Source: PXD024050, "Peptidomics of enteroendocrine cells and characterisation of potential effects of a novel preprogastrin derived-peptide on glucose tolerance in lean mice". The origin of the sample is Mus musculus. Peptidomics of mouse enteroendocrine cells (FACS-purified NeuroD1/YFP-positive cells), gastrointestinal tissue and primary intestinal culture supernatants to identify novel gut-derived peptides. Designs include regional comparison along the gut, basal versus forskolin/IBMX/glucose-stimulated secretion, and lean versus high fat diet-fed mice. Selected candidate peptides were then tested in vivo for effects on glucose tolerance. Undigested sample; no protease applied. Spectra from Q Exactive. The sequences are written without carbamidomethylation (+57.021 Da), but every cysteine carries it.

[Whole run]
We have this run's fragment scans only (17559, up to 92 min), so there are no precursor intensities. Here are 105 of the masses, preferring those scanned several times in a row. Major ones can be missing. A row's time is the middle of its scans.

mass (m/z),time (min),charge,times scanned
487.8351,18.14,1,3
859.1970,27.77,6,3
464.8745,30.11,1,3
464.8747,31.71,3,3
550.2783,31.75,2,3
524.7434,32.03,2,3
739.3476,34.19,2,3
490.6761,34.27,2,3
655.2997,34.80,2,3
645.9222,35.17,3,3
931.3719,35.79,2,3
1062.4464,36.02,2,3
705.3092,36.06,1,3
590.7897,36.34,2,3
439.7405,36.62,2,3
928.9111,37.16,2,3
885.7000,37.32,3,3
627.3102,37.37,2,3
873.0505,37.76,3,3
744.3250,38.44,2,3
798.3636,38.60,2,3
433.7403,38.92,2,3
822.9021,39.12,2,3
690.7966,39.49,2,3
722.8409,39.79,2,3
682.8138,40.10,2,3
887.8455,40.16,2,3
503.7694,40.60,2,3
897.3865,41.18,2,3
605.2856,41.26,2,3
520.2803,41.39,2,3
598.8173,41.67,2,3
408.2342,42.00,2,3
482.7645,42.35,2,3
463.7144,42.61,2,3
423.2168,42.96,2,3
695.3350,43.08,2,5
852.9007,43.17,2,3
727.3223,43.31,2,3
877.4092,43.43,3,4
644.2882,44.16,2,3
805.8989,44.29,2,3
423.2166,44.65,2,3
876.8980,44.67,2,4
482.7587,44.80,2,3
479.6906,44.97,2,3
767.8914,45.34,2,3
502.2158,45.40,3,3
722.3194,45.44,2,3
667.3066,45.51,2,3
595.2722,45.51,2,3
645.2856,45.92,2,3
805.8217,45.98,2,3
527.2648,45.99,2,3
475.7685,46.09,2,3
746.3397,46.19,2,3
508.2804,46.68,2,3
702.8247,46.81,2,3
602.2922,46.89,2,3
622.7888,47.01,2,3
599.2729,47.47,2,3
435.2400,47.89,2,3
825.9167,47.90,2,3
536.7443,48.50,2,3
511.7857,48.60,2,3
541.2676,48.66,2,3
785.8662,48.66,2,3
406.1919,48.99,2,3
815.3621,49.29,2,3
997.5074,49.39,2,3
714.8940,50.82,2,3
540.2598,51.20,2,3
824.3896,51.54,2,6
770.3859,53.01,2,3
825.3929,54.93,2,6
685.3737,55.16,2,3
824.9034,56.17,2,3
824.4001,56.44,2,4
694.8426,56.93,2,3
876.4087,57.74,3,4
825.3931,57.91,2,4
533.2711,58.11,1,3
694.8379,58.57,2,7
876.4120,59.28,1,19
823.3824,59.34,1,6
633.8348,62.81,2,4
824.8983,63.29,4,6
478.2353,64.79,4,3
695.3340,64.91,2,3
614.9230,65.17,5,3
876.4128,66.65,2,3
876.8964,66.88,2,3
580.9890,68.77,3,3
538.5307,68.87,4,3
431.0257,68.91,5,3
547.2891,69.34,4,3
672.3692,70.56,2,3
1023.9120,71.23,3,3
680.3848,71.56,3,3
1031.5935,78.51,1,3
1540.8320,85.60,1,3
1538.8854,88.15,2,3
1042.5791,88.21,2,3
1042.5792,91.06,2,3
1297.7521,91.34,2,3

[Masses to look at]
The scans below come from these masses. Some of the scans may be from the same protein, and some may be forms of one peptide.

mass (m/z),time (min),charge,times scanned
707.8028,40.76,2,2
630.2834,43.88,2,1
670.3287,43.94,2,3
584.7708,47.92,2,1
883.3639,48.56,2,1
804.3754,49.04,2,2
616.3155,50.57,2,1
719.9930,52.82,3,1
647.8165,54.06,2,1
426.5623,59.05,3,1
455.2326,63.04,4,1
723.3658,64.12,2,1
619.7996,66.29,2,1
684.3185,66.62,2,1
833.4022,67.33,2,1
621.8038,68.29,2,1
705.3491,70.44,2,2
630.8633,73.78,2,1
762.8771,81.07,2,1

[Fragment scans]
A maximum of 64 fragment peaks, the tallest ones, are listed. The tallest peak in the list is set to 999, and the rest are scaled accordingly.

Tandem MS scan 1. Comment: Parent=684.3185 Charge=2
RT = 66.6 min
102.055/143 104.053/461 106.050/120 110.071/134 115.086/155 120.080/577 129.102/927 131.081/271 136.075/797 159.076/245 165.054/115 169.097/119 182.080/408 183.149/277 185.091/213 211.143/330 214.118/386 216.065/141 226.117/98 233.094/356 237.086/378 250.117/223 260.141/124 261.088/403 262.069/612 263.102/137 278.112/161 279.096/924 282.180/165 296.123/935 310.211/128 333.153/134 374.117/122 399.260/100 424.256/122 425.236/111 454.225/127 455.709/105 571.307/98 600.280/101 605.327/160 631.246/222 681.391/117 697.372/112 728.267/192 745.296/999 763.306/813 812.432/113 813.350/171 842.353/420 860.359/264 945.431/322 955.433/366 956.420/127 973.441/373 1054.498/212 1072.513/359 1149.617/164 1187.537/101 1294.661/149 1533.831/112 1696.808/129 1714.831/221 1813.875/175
Candidate: EMMKENPLVNY
Posterior probability: 98%
Annotated peaks: 102.055 [a(1)] | 104.053 [Imm-M] | 136.075 [Imm-Y] | 182.080 [y(1)] | 183.149 [internal PL-CO] | 211.143 [internal PL] | 214.118 [internal VN] | 233.094 [a(2)] | 260.141 [internal MK] | 261.088 [b(2)] | 278.112 [y(2)-H2O] | 279.096 [y(2)-NH3] | 296.123 [y(2)] | 310.211 [internal PLV] | 374.117 [b(3)-H2O] | 424.256 [internal NPLV] | 454.225 [internal ENPL] | 605.327 [y(5)] | 745.296 [b(6)-H2O] | 763.306 [b(6)] | 842.353 [b(7)-H2O] | 860.359 [b(7)] | 955.433 [b(8)-H2O] | 956.420 [b(8)-NH3] | 973.441 [b(8)] | 1054.498 [b(9)-H2O] | 1072.513 [b(9)]

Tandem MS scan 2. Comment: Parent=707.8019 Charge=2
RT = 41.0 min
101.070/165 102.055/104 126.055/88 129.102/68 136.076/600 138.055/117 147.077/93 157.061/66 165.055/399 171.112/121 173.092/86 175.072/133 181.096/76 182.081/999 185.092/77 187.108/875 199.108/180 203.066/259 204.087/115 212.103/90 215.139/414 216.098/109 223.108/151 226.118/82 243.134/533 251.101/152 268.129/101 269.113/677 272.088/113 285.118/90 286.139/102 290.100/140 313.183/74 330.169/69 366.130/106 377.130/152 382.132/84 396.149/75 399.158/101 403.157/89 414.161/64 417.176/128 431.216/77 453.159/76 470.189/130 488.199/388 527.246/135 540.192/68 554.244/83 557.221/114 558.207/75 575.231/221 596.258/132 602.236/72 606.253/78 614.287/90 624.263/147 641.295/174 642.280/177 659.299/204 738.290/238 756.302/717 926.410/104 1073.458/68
Candidate: LESGGTNPTSSDSY
Posterior probability: 90%
Annotated peaks: 102.055 [Imm-E] | 136.076 [Imm-Y] | 147.077 [internal SS-CO] | 157.061 [internal SS-H2O] | 171.112 [internal PT-CO] | 175.072 [internal SS] | 181.096 [internal PT-H2O] | 182.081 [y(1)] | 199.108 [internal PT] | 203.066 [internal SD] | 212.103 [internal NP] | 215.139 [a(2)] | 216.098 [internal TN] | 243.134 [b(2)] | 251.101 [y(2)-H2O] | 268.129 [internal PTS-H2O] | 269.113 [y(2)] | 272.088 [internal SSD-H2O] | 286.139 [internal PTS] | 290.100 [internal SSD] | 330.169 [b(3)] | 366.130 [y(3)-H2O] | 377.130 [internal SSDS] | 453.159 [y(4)-H2O] | 488.199 [internal PTSSD] | 527.246 [b(6)-H2O] | 540.192 [y(5)-H2O] | 558.207 [y(5)] | 575.231 [internal PTSSDS] | 641.295 [b(7)-H2O] | 659.299 [b(7)] | 738.290 [y(7)-H2O] | 756.302 [y(7)]

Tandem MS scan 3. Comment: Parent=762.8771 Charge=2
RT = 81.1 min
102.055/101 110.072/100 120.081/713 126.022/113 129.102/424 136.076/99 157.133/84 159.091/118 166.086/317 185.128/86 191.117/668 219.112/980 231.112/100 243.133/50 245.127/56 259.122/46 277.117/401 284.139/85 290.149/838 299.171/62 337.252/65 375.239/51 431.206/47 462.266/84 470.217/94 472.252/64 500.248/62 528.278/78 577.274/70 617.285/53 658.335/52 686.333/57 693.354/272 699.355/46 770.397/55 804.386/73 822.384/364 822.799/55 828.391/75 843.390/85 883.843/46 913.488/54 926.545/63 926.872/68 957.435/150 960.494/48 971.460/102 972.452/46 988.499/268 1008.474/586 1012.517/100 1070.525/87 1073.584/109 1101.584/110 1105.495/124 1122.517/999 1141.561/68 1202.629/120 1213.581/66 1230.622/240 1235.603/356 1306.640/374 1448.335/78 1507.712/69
Candidate: AFALNWERIEEF
Posterior probability: 99%
Annotated peaks: 102.055 [Imm-E] | 120.081 [Imm-F] | 157.133 [internal AL-CO] | 159.091 [Imm-W] | 166.086 [y(1)] | 185.128 [internal AL] | 191.117 [a(2)] | 219.112 [b(2)] | 243.133 [internal IE] | 277.117 [y(2)-H2O] | 290.149 [b(3)] | 299.171 [internal ALN] | 500.248 [b(5)-NH3] | 528.278 [internal ERIE] | 686.333 [b(6)-NH3] | 693.354 [y(5)] | 804.386 [y(6)-H2O] | 988.499 [b(8)] | 1008.474 [y(7)] | 1073.584 [a(9)] | 1101.584 [b(9)] | 1105.495 [y(8)-NH3] | 1122.517 [y(8)] | 1202.629 [a(10)] | 1230.622 [b(10)] | 1235.603 [y(9)] | 1306.640 [y(10)]

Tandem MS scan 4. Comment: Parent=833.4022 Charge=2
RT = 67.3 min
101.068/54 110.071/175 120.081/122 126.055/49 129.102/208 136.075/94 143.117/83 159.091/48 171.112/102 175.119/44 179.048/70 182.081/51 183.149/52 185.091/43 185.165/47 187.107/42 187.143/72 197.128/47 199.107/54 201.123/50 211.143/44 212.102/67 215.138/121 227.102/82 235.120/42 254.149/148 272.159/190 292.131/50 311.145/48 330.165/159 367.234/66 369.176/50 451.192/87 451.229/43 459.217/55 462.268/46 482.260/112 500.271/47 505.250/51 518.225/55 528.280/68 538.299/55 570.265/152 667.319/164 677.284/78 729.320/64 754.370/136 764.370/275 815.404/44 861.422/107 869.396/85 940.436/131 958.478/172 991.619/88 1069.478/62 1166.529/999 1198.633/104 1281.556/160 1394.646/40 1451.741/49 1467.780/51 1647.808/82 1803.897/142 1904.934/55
Candidate: GLTLDPEADSEYLSR
Posterior probability: 99%
Annotated peaks: 136.075 [Imm-Y] | 143.117 [a(2)] | 171.112 [b(2)] | 175.119 [y(1)] | 254.149 [b(3)-H2O] | 272.159 [b(3)] | 330.165 [internal TLD] | 367.234 [b(4)-H2O] | 482.260 [b(5)-H2O] | 500.271 [b(5)] | 538.299 [y(4)] | 754.370 [y(6)] | 869.396 [y(7)] | 940.436 [y(8)] | 1069.478 [y(9)] | 1166.529 [y(10)] | 1281.556 [y(11)] | 1394.646 [y(12)]

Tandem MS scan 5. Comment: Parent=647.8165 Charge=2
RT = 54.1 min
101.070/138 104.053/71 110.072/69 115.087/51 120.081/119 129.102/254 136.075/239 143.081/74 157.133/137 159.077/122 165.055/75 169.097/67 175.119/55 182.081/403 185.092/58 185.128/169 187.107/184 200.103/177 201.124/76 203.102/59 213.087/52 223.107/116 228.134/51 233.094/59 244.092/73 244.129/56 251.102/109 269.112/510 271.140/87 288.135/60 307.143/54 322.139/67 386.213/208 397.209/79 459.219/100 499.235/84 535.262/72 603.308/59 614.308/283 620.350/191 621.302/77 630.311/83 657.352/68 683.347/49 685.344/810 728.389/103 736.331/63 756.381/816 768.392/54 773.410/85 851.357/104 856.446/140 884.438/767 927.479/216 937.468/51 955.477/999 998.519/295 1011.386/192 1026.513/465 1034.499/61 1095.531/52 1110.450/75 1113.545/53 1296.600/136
Candidate: RTQPMAAQAASY
Posterior probability: 99%
Annotated peaks: 101.070 [Imm-Q] | 104.053 [Imm-M] | 115.087 [internal AA-CO] | 136.075 [Imm-Y] | 143.081 [internal AA] | 159.077 [internal AS] | 182.081 [y(1)] | 200.103 [internal AQ] | 251.102 [y(2)-H2O] | 269.112 [y(2)] | 271.140 [internal AAQ] | 322.139 [y(3)-H2O] | 386.213 [b(3)] | 499.235 [internal PMAAQ] | 614.308 [b(5)] | 657.352 [a(6)] | 685.344 [b(6)] | 728.389 [a(7)] | 756.381 [b(7)] | 856.446 [a(8)] | 884.438 [b(8)] | 927.479 [a(9)] | 937.468 [b(9)-H2O] | 955.477 [b(9)] | 998.519 [a(10)] | 1026.513 [b(10)] | 1095.531 [b(11)-H2O] | 1113.545 [b(11)]

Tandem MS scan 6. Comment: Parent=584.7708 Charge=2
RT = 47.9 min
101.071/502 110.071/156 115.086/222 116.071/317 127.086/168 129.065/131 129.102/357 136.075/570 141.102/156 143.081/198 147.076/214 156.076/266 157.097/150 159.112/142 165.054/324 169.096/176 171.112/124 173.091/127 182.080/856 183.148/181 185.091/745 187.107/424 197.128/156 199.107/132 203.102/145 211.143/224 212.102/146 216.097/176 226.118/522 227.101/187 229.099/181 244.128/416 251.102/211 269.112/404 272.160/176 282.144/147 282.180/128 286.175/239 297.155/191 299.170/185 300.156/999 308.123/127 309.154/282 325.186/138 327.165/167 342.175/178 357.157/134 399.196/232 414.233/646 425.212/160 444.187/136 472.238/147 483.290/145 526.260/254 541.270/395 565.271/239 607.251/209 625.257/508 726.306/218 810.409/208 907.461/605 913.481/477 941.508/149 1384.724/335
Candidate: AAQATTPMAGSY
Posterior probability: 99%
Annotated peaks: 101.071 [Imm-Q] | 115.086 [a(2)] | 136.075 [Imm-Y] | 143.081 [b(2)] | 182.080 [y(1)] | 216.097 [internal AGS] | 251.102 [y(2)-H2O] | 269.112 [y(2)] | 282.144 [internal TTP-H2O] | 300.156 [internal TTP] | 308.123 [y(3)-H2O] | 342.175 [b(4)] | 357.157 [internal PMAG] | 425.212 [b(5)-H2O] | 444.187 [internal PMAGS] | 526.260 [b(6)-H2O] | 607.251 [y(6)-H2O] | 625.257 [y(6)] | 726.306 [y(7)]

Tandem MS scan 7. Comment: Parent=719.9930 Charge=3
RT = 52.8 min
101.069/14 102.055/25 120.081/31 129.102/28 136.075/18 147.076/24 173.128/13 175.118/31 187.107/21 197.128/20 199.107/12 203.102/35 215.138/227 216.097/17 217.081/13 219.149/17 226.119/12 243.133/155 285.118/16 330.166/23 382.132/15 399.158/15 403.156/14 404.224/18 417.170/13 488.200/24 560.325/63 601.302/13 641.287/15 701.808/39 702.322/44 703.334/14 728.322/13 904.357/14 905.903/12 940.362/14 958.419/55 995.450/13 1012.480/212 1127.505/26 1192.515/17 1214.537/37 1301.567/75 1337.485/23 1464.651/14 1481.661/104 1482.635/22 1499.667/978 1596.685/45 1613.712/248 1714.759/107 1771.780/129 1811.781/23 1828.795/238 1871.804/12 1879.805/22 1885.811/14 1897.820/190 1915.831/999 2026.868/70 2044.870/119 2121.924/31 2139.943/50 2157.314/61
Relative to scan 2, the neutral mass is about 743.37 Da heavier. Recurring here: scan 2's b(2) and b(3). Shifted by that mass: scan 2's y(2) to 1012.480 (y(9) here), y(5) to 1301.567 (y(12) here), y(7) to 1499.667 (y(14) here).
Candidate: LESGGTNPTSSDSYSDRASAR
Posterior probability: 99%
Annotated peaks: 102.055 [Imm-E] | 136.075 [Imm-Y] | 175.118 [y(1)] | 199.107 [internal PT] | 215.138 [a(2)] | 216.097 [internal TN] | 217.081 [internal ES] | 243.133 [b(2)] | 330.166 [b(3)] | 404.224 [y(4)] | 488.200 [internal PTSSD] | 560.325 [y(5)] | 641.287 [b(7)-H2O] | 701.808 [y(13)²⁺] | 905.903 [y(18)-H2O²⁺] | 958.419 [y(19)²⁺] | 995.450 [y(9)-NH3] | 1012.480 [y(9)] | 1127.505 [y(10)] | 1214.537 [y(11)] | 1301.567 [y(12)] | 1481.661 [y(14)-H2O] | 1482.635 [y(14)-NH3] | 1499.667 [y(14)] | 1596.685 [y(15)-NH3] | 1613.712 [y(15)] | 1714.759 [y(16)] | 1771.780 [y(17)] | 1811.781 [y(18)-NH3] | 1828.795 [y(18)] | 1897.820 [y(19)-H2O] | 1915.831 [y(19)] | 2026.868 [y(20)-H2O] | 2044.870 [y(20)]

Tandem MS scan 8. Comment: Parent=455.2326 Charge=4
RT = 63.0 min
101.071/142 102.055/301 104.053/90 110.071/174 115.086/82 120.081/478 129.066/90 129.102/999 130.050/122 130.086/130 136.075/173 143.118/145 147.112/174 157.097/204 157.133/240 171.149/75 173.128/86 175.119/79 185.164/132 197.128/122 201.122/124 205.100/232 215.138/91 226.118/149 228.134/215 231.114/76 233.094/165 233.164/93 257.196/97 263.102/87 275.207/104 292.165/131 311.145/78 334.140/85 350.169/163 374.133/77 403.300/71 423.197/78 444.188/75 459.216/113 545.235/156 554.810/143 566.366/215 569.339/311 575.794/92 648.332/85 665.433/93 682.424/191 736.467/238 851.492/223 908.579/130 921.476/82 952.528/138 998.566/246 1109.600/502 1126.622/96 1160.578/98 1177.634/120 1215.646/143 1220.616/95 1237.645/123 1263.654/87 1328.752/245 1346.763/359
Candidate: TMTQTEQFDAVYKKK
Posterior probability: 99%
Annotated peaks: 101.071 [Imm-Q] | 102.055 [Imm-E] | 104.053 [Imm-M] | 120.081 [Imm-F] | 129.102 [y(1)-H2O] | 130.086 [y(1)-NH3] | 136.075 [Imm-Y] | 147.112 [y(1)] | 205.100 [a(2)] | 233.094 [b(2)] | 257.196 [y(2)-H2O] | 275.207 [y(2)] | 334.140 [b(3)] | 403.300 [y(3)] | 444.188 [b(4)-H2O] | 545.235 [b(5)-H2O] | 554.810 [y(9)-H2O²⁺] | 566.366 [y(4)] | 665.433 [y(5)] | 736.467 [y(6)] | 851.492 [y(7)] | 998.566 [y(8)] | 1109.600 [y(9)-NH3] | 1126.622 [y(9)] | 1237.645 [y(10)-H2O]

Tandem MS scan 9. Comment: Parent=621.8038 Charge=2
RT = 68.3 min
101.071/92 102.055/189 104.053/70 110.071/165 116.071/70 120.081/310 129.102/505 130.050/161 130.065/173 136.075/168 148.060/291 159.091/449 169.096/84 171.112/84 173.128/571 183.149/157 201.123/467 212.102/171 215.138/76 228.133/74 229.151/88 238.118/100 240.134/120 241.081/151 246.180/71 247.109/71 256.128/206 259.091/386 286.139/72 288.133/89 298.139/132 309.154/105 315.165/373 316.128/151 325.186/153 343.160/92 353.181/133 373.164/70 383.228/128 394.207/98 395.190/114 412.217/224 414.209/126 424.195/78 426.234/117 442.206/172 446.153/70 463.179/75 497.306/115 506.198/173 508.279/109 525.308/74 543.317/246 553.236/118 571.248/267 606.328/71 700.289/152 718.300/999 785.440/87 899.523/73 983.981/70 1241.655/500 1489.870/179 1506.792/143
Candidate: SINPLPGTWEE
Posterior probability: 99%
Annotated peaks: 102.055 [Imm-E] | 130.050 [y(1)-H2O] | 148.060 [y(1)] | 159.091 [Imm-W] | 173.128 [a(2)] | 201.123 [b(2)] | 212.102 [internal NP] | 228.133 [internal IN] | 238.118 [internal PGT-H2O] | 256.128 [internal PGT] | 259.091 [y(2)-H2O] | 288.133 [internal TW] | 298.139 [b(3)-NH3] | 315.165 [b(3)] | 316.128 [internal WE] | 325.186 [internal INP] | 394.207 [b(4)-H2O] | 395.190 [b(4)-NH3] | 412.217 [b(4)] | 442.206 [internal PGTW] | 463.179 [y(3)] | 508.279 [b(5)-NH3] | 571.248 [internal PGTWE] | 700.289 [y(6)-H2O] | 718.300 [y(6)]

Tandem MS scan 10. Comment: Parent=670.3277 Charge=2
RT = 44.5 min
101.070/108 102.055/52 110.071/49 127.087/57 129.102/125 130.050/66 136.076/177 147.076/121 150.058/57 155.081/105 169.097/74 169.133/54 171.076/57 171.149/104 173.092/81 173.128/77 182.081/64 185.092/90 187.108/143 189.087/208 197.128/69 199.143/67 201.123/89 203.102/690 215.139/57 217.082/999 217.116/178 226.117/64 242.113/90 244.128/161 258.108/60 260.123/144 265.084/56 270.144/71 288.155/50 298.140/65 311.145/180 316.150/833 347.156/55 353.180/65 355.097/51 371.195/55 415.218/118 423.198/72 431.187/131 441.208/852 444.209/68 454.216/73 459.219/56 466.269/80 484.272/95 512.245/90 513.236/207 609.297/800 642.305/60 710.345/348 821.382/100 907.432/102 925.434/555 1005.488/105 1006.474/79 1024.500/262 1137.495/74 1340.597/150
Candidate: SEVVSQTPAPSTH
Posterior probability: 99%
Annotated peaks: 101.070 [Imm-Q] | 102.055 [Imm-E] | 110.071 [Imm-H] | 169.097 [internal PA] | 171.149 [internal VV-CO] | 185.092 [internal PS] | 187.108 [internal VS] | 189.087 [a(2)] | 199.143 [internal VV] | 217.082 [b(2)] | 270.144 [internal TPA] | 288.155 [a(3)] | 298.140 [b(3)-H2O] | 316.150 [b(3)] | 353.180 [internal PAPS] | 415.218 [b(4)] | 423.198 [y(4)-H2O] | 441.208 [y(4)] | 454.216 [y(9)-H2O²⁺] | 512.245 [y(5)] | 609.297 [y(6)] | 710.345 [y(7)] | 821.382 [y(8)-NH3] | 907.432 [y(9)-H2O] | 925.434 [y(9)] | 1024.500 [y(10)]

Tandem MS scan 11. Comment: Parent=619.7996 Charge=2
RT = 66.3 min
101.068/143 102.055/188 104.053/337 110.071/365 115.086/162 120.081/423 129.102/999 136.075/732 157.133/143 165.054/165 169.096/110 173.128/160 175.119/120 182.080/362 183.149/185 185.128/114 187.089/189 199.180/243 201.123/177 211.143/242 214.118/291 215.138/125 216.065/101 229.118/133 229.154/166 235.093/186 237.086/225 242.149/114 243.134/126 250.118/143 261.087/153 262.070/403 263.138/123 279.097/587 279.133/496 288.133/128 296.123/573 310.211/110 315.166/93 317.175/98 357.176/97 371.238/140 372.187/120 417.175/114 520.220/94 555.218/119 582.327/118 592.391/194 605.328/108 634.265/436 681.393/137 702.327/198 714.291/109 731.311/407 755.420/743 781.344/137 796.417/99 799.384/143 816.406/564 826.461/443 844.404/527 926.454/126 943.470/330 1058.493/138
Relative to scan 1, the neutral mass is about 129.04 Da lighter. The peaks in common include that scan's y(1), y(2) and y(5). Moved by the same mass: scan 1's b(6) to 634.265 (b(5) here), b(7) to 731.311 (b(6) here), b(8) to 844.404 (b(7) here), b(9) to 943.470 (b(8) here).
Candidate: MMKENPLVNY
Posterior probability: 95%
Annotated peaks: 102.055 [Imm-E] | 104.053 [Imm-M] | 136.075 [Imm-Y] | 182.080 [y(1)] | 235.093 [a(2)] | 279.097 [y(2)-NH3] | 296.123 [y(2)] | 310.211 [internal PLV] | 372.187 [internal KEN] | 520.220 [b(4)] | 605.328 [y(5)] | 634.265 [b(5)] | 714.291 [b(6)-NH3] | 731.311 [b(6)] | 816.406 [a(7)] | 844.404 [b(7)] | 926.454 [b(8)-NH3] | 943.470 [b(8)]

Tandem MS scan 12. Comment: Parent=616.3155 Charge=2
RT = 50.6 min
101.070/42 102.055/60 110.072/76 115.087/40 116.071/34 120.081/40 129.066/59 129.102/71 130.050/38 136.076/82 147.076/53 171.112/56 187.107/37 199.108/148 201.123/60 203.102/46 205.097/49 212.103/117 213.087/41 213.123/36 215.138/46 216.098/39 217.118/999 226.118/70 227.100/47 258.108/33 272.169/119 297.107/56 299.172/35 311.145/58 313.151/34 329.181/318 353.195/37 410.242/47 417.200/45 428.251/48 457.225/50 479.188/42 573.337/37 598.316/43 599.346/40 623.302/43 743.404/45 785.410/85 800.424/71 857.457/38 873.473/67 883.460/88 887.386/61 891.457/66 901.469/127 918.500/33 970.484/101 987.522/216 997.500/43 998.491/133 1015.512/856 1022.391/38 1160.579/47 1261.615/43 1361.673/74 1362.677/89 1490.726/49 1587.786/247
Candidate: LSRLESGGTNPT
Posterior probability: 99%
Annotated peaks: 102.055 [y(1)-H2O] | 199.108 [y(2)-H2O] | 201.123 [b(2)] | 212.103 [internal NP] | 216.098 [internal TN] | 217.118 [y(2)] | 313.151 [y(3)-H2O] | 599.346 [b(5)] | 743.404 [b(7)] | 800.424 [b(8)] | 873.473 [a(9)] | 883.460 [b(9)-H2O] | 901.469 [b(9)] | 987.522 [a(10)] | 997.500 [b(10)-H2O] | 998.491 [b(10)-NH3] | 1015.512 [b(10)]

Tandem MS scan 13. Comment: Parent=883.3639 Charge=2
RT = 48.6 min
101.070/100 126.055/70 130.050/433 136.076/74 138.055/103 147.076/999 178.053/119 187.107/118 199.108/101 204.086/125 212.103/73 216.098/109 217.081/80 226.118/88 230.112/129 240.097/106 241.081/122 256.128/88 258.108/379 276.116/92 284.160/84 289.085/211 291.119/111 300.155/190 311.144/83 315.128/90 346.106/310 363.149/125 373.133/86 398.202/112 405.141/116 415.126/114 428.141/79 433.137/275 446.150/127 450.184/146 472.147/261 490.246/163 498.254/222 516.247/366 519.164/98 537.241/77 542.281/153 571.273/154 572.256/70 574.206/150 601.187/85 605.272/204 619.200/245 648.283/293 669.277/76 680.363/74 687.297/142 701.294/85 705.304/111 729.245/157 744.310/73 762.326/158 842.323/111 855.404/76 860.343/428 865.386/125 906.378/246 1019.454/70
Candidate: [Acetyl]-MDGSGEQLGSGGPTSSEQ
Posterior probability: 99%
Annotated peaks: 101.070 [Imm-Q] | 130.050 [y(1)-NH3] | 147.076 [y(1)] | 199.108 [internal PT] | 212.103 [internal GGP] | 217.081 [internal SE] | 256.128 [internal GPT] | 258.108 [y(2)-H2O] | 276.116 [y(2)] | 289.085 [b(2)] | 315.128 [internal GEQ] | 346.106 [b(3)] | 363.149 [y(3)] | 405.141 [a(4)] | 415.126 [b(4)-H2O] | 433.137 [b(4)] | 450.184 [y(4)] | 472.147 [b(5)-H2O] | 601.187 [b(6)-H2O] | 619.200 [b(6)] | 648.283 [y(6)] | 687.297 [y(7)-H2O] | 705.304 [y(7)] | 729.245 [b(7)-H2O] | 744.310 [y(8)-H2O] | 762.326 [y(8)] | 860.343 [b(8)] | 906.378 [y(10)] | 1019.454 [y(11)]

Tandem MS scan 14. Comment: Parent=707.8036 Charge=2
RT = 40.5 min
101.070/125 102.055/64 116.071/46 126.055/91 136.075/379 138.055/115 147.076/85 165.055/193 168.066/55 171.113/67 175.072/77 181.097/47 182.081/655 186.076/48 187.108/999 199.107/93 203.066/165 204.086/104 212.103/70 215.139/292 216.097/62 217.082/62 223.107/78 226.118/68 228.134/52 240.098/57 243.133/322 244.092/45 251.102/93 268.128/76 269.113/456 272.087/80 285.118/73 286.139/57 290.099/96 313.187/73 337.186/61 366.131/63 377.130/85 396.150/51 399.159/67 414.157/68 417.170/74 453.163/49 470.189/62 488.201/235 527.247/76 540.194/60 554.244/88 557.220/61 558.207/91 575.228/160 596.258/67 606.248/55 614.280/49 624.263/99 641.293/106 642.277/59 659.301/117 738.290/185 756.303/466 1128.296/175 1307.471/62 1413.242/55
Same precursor as scan 2. The peaks in common include that scan's b(2), b(7), y(1), y(2), y(5) and y(7).
Candidate: LESGGTNPTSSDSY
Posterior probability: 90%
Annotated peaks: 102.055 [Imm-E] | 136.075 [Imm-Y] | 147.076 [internal SS-CO] | 171.113 [internal PT-CO] | 175.072 [internal SS] | 181.097 [internal PT-H2O] | 182.081 [y(1)] | 199.107 [internal PT] | 203.066 [internal SD] | 212.103 [internal NP] | 215.139 [a(2)] | 216.097 [internal TN] | 217.082 [internal ES] | 243.133 [b(2)] | 251.102 [y(2)-H2O] | 268.128 [internal PTS-H2O] | 269.113 [y(2)] | 272.087 [internal SSD-H2O] | 286.139 [internal PTS] | 290.099 [internal SSD] | 366.131 [y(3)-H2O] | 377.130 [internal SSDS] | 453.163 [y(4)-H2O] | 488.201 [internal PTSSD] | 527.247 [b(6)-H2O] | 540.194 [y(5)-H2O] | 558.207 [y(5)] | 575.228 [internal PTSSDS] | 641.293 [b(7)-H2O] | 642.277 [b(7)-NH3] | 659.301 [b(7)] | 738.290 [y(7)-H2O] | 756.303 [y(7)]

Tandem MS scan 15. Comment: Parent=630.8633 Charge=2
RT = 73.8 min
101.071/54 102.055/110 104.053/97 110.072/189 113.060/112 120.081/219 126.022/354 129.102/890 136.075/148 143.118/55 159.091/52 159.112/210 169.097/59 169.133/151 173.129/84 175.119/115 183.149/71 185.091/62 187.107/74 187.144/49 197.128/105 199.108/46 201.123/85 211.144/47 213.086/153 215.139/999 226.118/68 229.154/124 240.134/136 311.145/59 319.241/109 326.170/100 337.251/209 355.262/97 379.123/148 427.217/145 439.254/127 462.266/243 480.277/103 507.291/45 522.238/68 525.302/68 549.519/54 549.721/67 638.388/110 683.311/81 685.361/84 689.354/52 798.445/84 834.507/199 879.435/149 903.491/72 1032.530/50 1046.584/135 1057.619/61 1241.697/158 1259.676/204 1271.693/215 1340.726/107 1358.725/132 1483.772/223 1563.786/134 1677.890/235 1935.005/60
Candidate: KAPLDIPVPDPV
Posterior probability: 90%
Annotated peaks: 197.128 [y(2)-H2O] | 215.139 [y(2)] | 427.217 [y(4)] | 507.291 [b(5)-H2O] | 525.302 [b(5)] | 638.388 [b(6)] | 834.507 [b(8)] | 1046.584 [b(10)]

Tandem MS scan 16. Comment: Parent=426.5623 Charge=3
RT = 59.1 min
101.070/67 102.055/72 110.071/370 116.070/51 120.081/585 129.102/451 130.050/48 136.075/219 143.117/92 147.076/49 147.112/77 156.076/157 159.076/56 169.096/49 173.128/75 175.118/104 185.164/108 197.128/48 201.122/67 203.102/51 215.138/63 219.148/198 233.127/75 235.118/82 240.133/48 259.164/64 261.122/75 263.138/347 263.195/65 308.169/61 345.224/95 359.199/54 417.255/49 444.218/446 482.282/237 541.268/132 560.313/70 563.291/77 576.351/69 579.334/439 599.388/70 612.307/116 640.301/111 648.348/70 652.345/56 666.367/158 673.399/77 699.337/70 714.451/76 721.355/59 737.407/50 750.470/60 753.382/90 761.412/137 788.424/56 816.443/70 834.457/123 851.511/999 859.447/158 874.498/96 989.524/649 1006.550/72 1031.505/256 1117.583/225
Candidate: RATDPASPHIGR
Posterior probability: 99%
Annotated peaks: 110.071 [Imm-H] | 175.118 [y(1)] | 308.169 [internal HIG] | 345.224 [y(3)] | 444.218 [b(4)] | 482.282 [y(4)] | 541.268 [b(5)] | 579.334 [y(5)] | 612.307 [b(6)] | 648.348 [y(6)-H2O] | 666.367 [y(6)] | 699.337 [b(7)] | 737.407 [y(7)] | 816.443 [y(8)-H2O] | 834.457 [y(8)]

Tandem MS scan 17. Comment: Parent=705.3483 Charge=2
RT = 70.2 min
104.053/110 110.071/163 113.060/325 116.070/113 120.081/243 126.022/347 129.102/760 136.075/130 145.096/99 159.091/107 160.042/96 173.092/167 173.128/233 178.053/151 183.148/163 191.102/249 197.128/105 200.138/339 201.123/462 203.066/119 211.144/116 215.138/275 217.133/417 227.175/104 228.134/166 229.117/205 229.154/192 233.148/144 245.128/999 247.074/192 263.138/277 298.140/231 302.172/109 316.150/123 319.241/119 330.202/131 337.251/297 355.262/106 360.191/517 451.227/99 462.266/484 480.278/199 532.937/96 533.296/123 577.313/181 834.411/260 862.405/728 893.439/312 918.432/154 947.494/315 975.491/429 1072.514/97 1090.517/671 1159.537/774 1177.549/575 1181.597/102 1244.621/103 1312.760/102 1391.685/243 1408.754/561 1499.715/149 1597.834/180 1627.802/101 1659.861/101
Candidate: ATSMRDSLIDSLT
Posterior probability: 90%
Annotated peaks: 104.053 [Imm-M] | 145.096 [a(2)] | 173.092 [b(2)] | 215.138 [y(2)-H2O] | 233.148 [y(2)] | 298.140 [internal DSL-H2O] | 302.172 [y(3)-H2O] | 316.150 [internal DSL] | 834.411 [a(8)] | 862.405 [b(8)] | 947.494 [a(9)] | 975.491 [b(9)] | 1072.514 [b(10)-H2O] | 1090.517 [b(10)] | 1159.537 [b(11)-H2O] | 1177.549 [b(11)]

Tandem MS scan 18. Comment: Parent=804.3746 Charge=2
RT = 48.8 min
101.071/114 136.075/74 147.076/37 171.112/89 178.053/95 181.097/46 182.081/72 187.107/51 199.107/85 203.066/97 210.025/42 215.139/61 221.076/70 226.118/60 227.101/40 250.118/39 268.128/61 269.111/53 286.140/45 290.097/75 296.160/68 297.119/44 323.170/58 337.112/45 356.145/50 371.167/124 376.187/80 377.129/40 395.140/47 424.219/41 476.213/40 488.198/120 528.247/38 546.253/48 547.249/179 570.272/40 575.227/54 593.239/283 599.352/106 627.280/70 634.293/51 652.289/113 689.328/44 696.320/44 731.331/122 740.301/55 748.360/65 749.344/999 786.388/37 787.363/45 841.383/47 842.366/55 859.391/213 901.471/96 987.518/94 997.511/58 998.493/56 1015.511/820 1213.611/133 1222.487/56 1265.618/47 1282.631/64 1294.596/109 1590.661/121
Against scan 12, this peptide measures about 376.12 Da heavier. Recurring here: that scan's b(5), b(9) and b(10). Shifted by that mass: that scan's y(2) to 593.239 (y(6) here).
Candidate: LSRLESGGTNPTSSDS
Posterior probability: 90%
Annotated peaks: 203.066 [y(2)-H2O] | 221.076 [y(2)] | 268.128 [internal PTS-H2O] | 286.140 [internal PTS] | 290.097 [y(3)-H2O] | 377.129 [y(4)-H2O] | 395.140 [y(4)] | 488.198 [internal PTSSD] | 575.227 [y(6)-H2O] | 593.239 [y(6)] | 599.352 [b(5)] | 901.471 [b(9)] | 987.518 [a(10)] | 997.511 [b(10)-H2O] | 998.493 [b(10)-NH3] | 1015.511 [b(10)] | 1213.611 [b(12)] | 1282.631 [b(13)-H2O]
Probable second peptide in the scan: GQQPPTSYPPQTGSY (2+), giving 182.081 [y(1)] | 269.111 [y(2)] | 652.289 [y(6)] | 749.344 [y(7)] | 859.391 [b(8)] | 1294.596 [y(12)]

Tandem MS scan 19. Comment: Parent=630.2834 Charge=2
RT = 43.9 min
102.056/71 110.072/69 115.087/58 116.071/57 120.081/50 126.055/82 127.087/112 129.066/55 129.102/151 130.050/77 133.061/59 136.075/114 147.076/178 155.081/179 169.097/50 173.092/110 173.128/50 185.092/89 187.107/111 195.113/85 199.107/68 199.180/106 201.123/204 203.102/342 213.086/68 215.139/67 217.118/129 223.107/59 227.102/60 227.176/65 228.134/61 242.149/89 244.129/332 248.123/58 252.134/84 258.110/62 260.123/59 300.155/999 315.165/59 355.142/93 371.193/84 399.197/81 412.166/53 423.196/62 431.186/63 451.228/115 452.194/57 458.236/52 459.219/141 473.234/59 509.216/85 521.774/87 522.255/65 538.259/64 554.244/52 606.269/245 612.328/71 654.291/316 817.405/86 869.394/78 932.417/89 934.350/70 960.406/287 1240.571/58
Candidate: GPPPPCPPCPPS
Posterior probability: 90%
Annotated peaks: 127.087 [a(2)] | 155.081 [b(2)] | 185.092 [y(2)-H2O] | 203.102 [y(2)] | 252.134 [b(3)] | 300.155 [y(3)] | 355.142 [internal PPC] | 452.194 [internal PPPC] | 606.269 [b(6)] | 654.291 [y(6)] | 932.417 [a(9)] | 960.406 [b(9)]

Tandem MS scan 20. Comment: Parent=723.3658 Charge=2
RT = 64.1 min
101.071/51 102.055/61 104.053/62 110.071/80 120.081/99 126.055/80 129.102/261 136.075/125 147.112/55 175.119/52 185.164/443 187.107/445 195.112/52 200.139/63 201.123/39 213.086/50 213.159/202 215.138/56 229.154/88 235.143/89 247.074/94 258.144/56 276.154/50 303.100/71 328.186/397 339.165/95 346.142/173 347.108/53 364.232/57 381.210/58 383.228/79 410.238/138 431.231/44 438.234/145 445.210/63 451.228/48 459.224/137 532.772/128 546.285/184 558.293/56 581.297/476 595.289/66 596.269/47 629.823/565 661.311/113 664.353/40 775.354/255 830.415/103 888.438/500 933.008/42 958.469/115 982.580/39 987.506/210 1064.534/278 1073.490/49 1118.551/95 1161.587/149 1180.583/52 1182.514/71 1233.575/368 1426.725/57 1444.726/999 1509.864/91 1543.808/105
Candidate: IVDMVLNDGNVEK
Posterior probability: 99%
Annotated peaks: 102.055 [Imm-E] | 104.053 [Imm-M] | 129.102 [y(1)-H2O] | 147.112 [y(1)] | 185.164 [a(2)] | 213.159 [b(2)] | 258.144 [y(2)-H2O] | 276.154 [y(2)] | 328.186 [b(3)] | 346.142 [internal VDM] | 431.231 [a(4)] | 445.210 [internal VDMV] | 459.224 [b(4)] | 546.285 [y(5)] | 558.293 [b(5)] | 661.311 [y(6)] | 775.354 [y(7)] | 888.438 [y(8)] | 987.506 [y(9)] | 1118.551 [y(10)] | 1233.575 [y(11)]

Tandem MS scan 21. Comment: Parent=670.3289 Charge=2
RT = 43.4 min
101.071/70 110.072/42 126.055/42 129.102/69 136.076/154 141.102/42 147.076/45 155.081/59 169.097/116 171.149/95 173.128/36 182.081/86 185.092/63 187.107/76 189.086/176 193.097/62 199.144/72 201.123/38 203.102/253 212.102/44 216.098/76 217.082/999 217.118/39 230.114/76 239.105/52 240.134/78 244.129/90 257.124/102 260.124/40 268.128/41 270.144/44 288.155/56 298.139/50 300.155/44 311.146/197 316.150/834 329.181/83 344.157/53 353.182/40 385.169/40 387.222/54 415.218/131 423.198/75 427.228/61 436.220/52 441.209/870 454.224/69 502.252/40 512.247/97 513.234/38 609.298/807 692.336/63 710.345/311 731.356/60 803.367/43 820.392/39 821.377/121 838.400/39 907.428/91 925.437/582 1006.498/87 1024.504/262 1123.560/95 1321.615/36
The same precursor as scan 10. The peaks in common include that scan's b(3), b(4), y(4), y(5), y(6), y(7), y(9) and y(10).
Candidate: SEVVSQTPAPSTH
Posterior probability: 99%
Annotated peaks: 101.071 [Imm-Q] | 110.072 [Imm-H] | 141.102 [internal PA-CO] | 169.097 [internal PA] | 171.149 [internal VV-CO] | 185.092 [internal PS] | 187.107 [internal VS] | 189.086 [a(2)] | 199.144 [internal VV] | 212.102 [internal QT-H2O] | 216.098 [internal SQ] | 217.082 [b(2)] | 230.114 [internal QT] | 257.124 [y(2)] | 270.144 [internal TPA] | 288.155 [a(3)] | 298.139 [b(3)-H2O] | 316.150 [b(3)] | 344.157 [y(3)] | 353.182 [internal PAPS] | 387.222 [a(4)] | 415.218 [b(4)] | 423.198 [y(4)-H2O] | 441.209 [y(4)] | 502.252 [b(5)] | 512.247 [y(5)] | 609.298 [y(6)] | 692.336 [y(7)-H2O] | 710.345 [y(7)] | 731.356 [b(7)] | 820.392 [y(8)-H2O] | 821.377 [y(8)-NH3] | 838.400 [y(8)] | 907.428 [y(9)-H2O] | 925.437 [y(9)] | 1006.498 [y(10)-H2O] | 1024.504 [y(10)]

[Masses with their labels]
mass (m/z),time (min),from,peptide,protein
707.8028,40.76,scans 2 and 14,LESGGTNPTSSDSY,Ppp1r12b
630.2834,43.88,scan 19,GPPPPCPPCPPS,Ig-like domain-containing protein (Q9DCD9)
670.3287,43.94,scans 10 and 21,SEVVSQTPAPSTH,Cast
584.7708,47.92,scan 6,AAQATTPMAGSY,Rbm14
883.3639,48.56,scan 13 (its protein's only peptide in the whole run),[Acetyl]-MDGSGEQLGSGGPTSSEQ,Bax (rests on one peptide)
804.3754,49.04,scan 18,LSRLESGGTNPTSSDS,Ppp1r12b
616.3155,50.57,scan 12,LSRLESGGTNPT,Ppp1r12b
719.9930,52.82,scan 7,LESGGTNPTSSDSYSDRASAR,Ppp1r12b
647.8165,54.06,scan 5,RTQPMAAQAASY,Rbm14
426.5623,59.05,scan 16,RATDPASPHIGR,Svil
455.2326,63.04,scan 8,TMTQTEQFDAVYKKK,Sult1b1
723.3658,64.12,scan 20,IVDMVLNDGNVEK,Sult1b1
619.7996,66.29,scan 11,MMKENPLVNY,Sult1b1
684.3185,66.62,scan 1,EMMKENPLVNY,Sult1b1
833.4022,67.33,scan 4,GLTLDPEADSEYLSR,Svil
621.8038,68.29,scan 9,SINPLPGTWEE,Sult1b1
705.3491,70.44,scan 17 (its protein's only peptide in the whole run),ATSMRDSLIDSLT,Eif6 (rests on one peptide)
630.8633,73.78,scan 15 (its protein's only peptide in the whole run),KAPLDIPVPDPV,Psme1 (rests on one peptide)
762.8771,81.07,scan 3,AFALNWERIEEF,Sult1b1

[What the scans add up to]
- Scans 1, 3, 8, 9, 11 and 20: 6 peptides of Sulfotransferase 1B1 (Sult1b1, Q9QWG7). These scans cover residues 23-34, 57-69, 148-158, 231-241 and 270-284 of its 299 residues.
- Scans 2, 7, 12, 14 and 18: 4 peptides of Protein phosphatase 1 regulatory subunit 12B (Ppp1r12b, Q8BG95). These scans cover residues 828-851 of its 976 residues.
- Scans 4 and 16: 2 peptides of Supervillin (Svil, Q8K4L3). These scans cover residues 44-55 and 116-130 of its 2170 residues.
- Scans 5 and 6: 2 peptides of RNA-binding protein 14 (Rbm14, Q8C2Q3). These scans cover residues 262-273 and 450-461 of its 669 residues.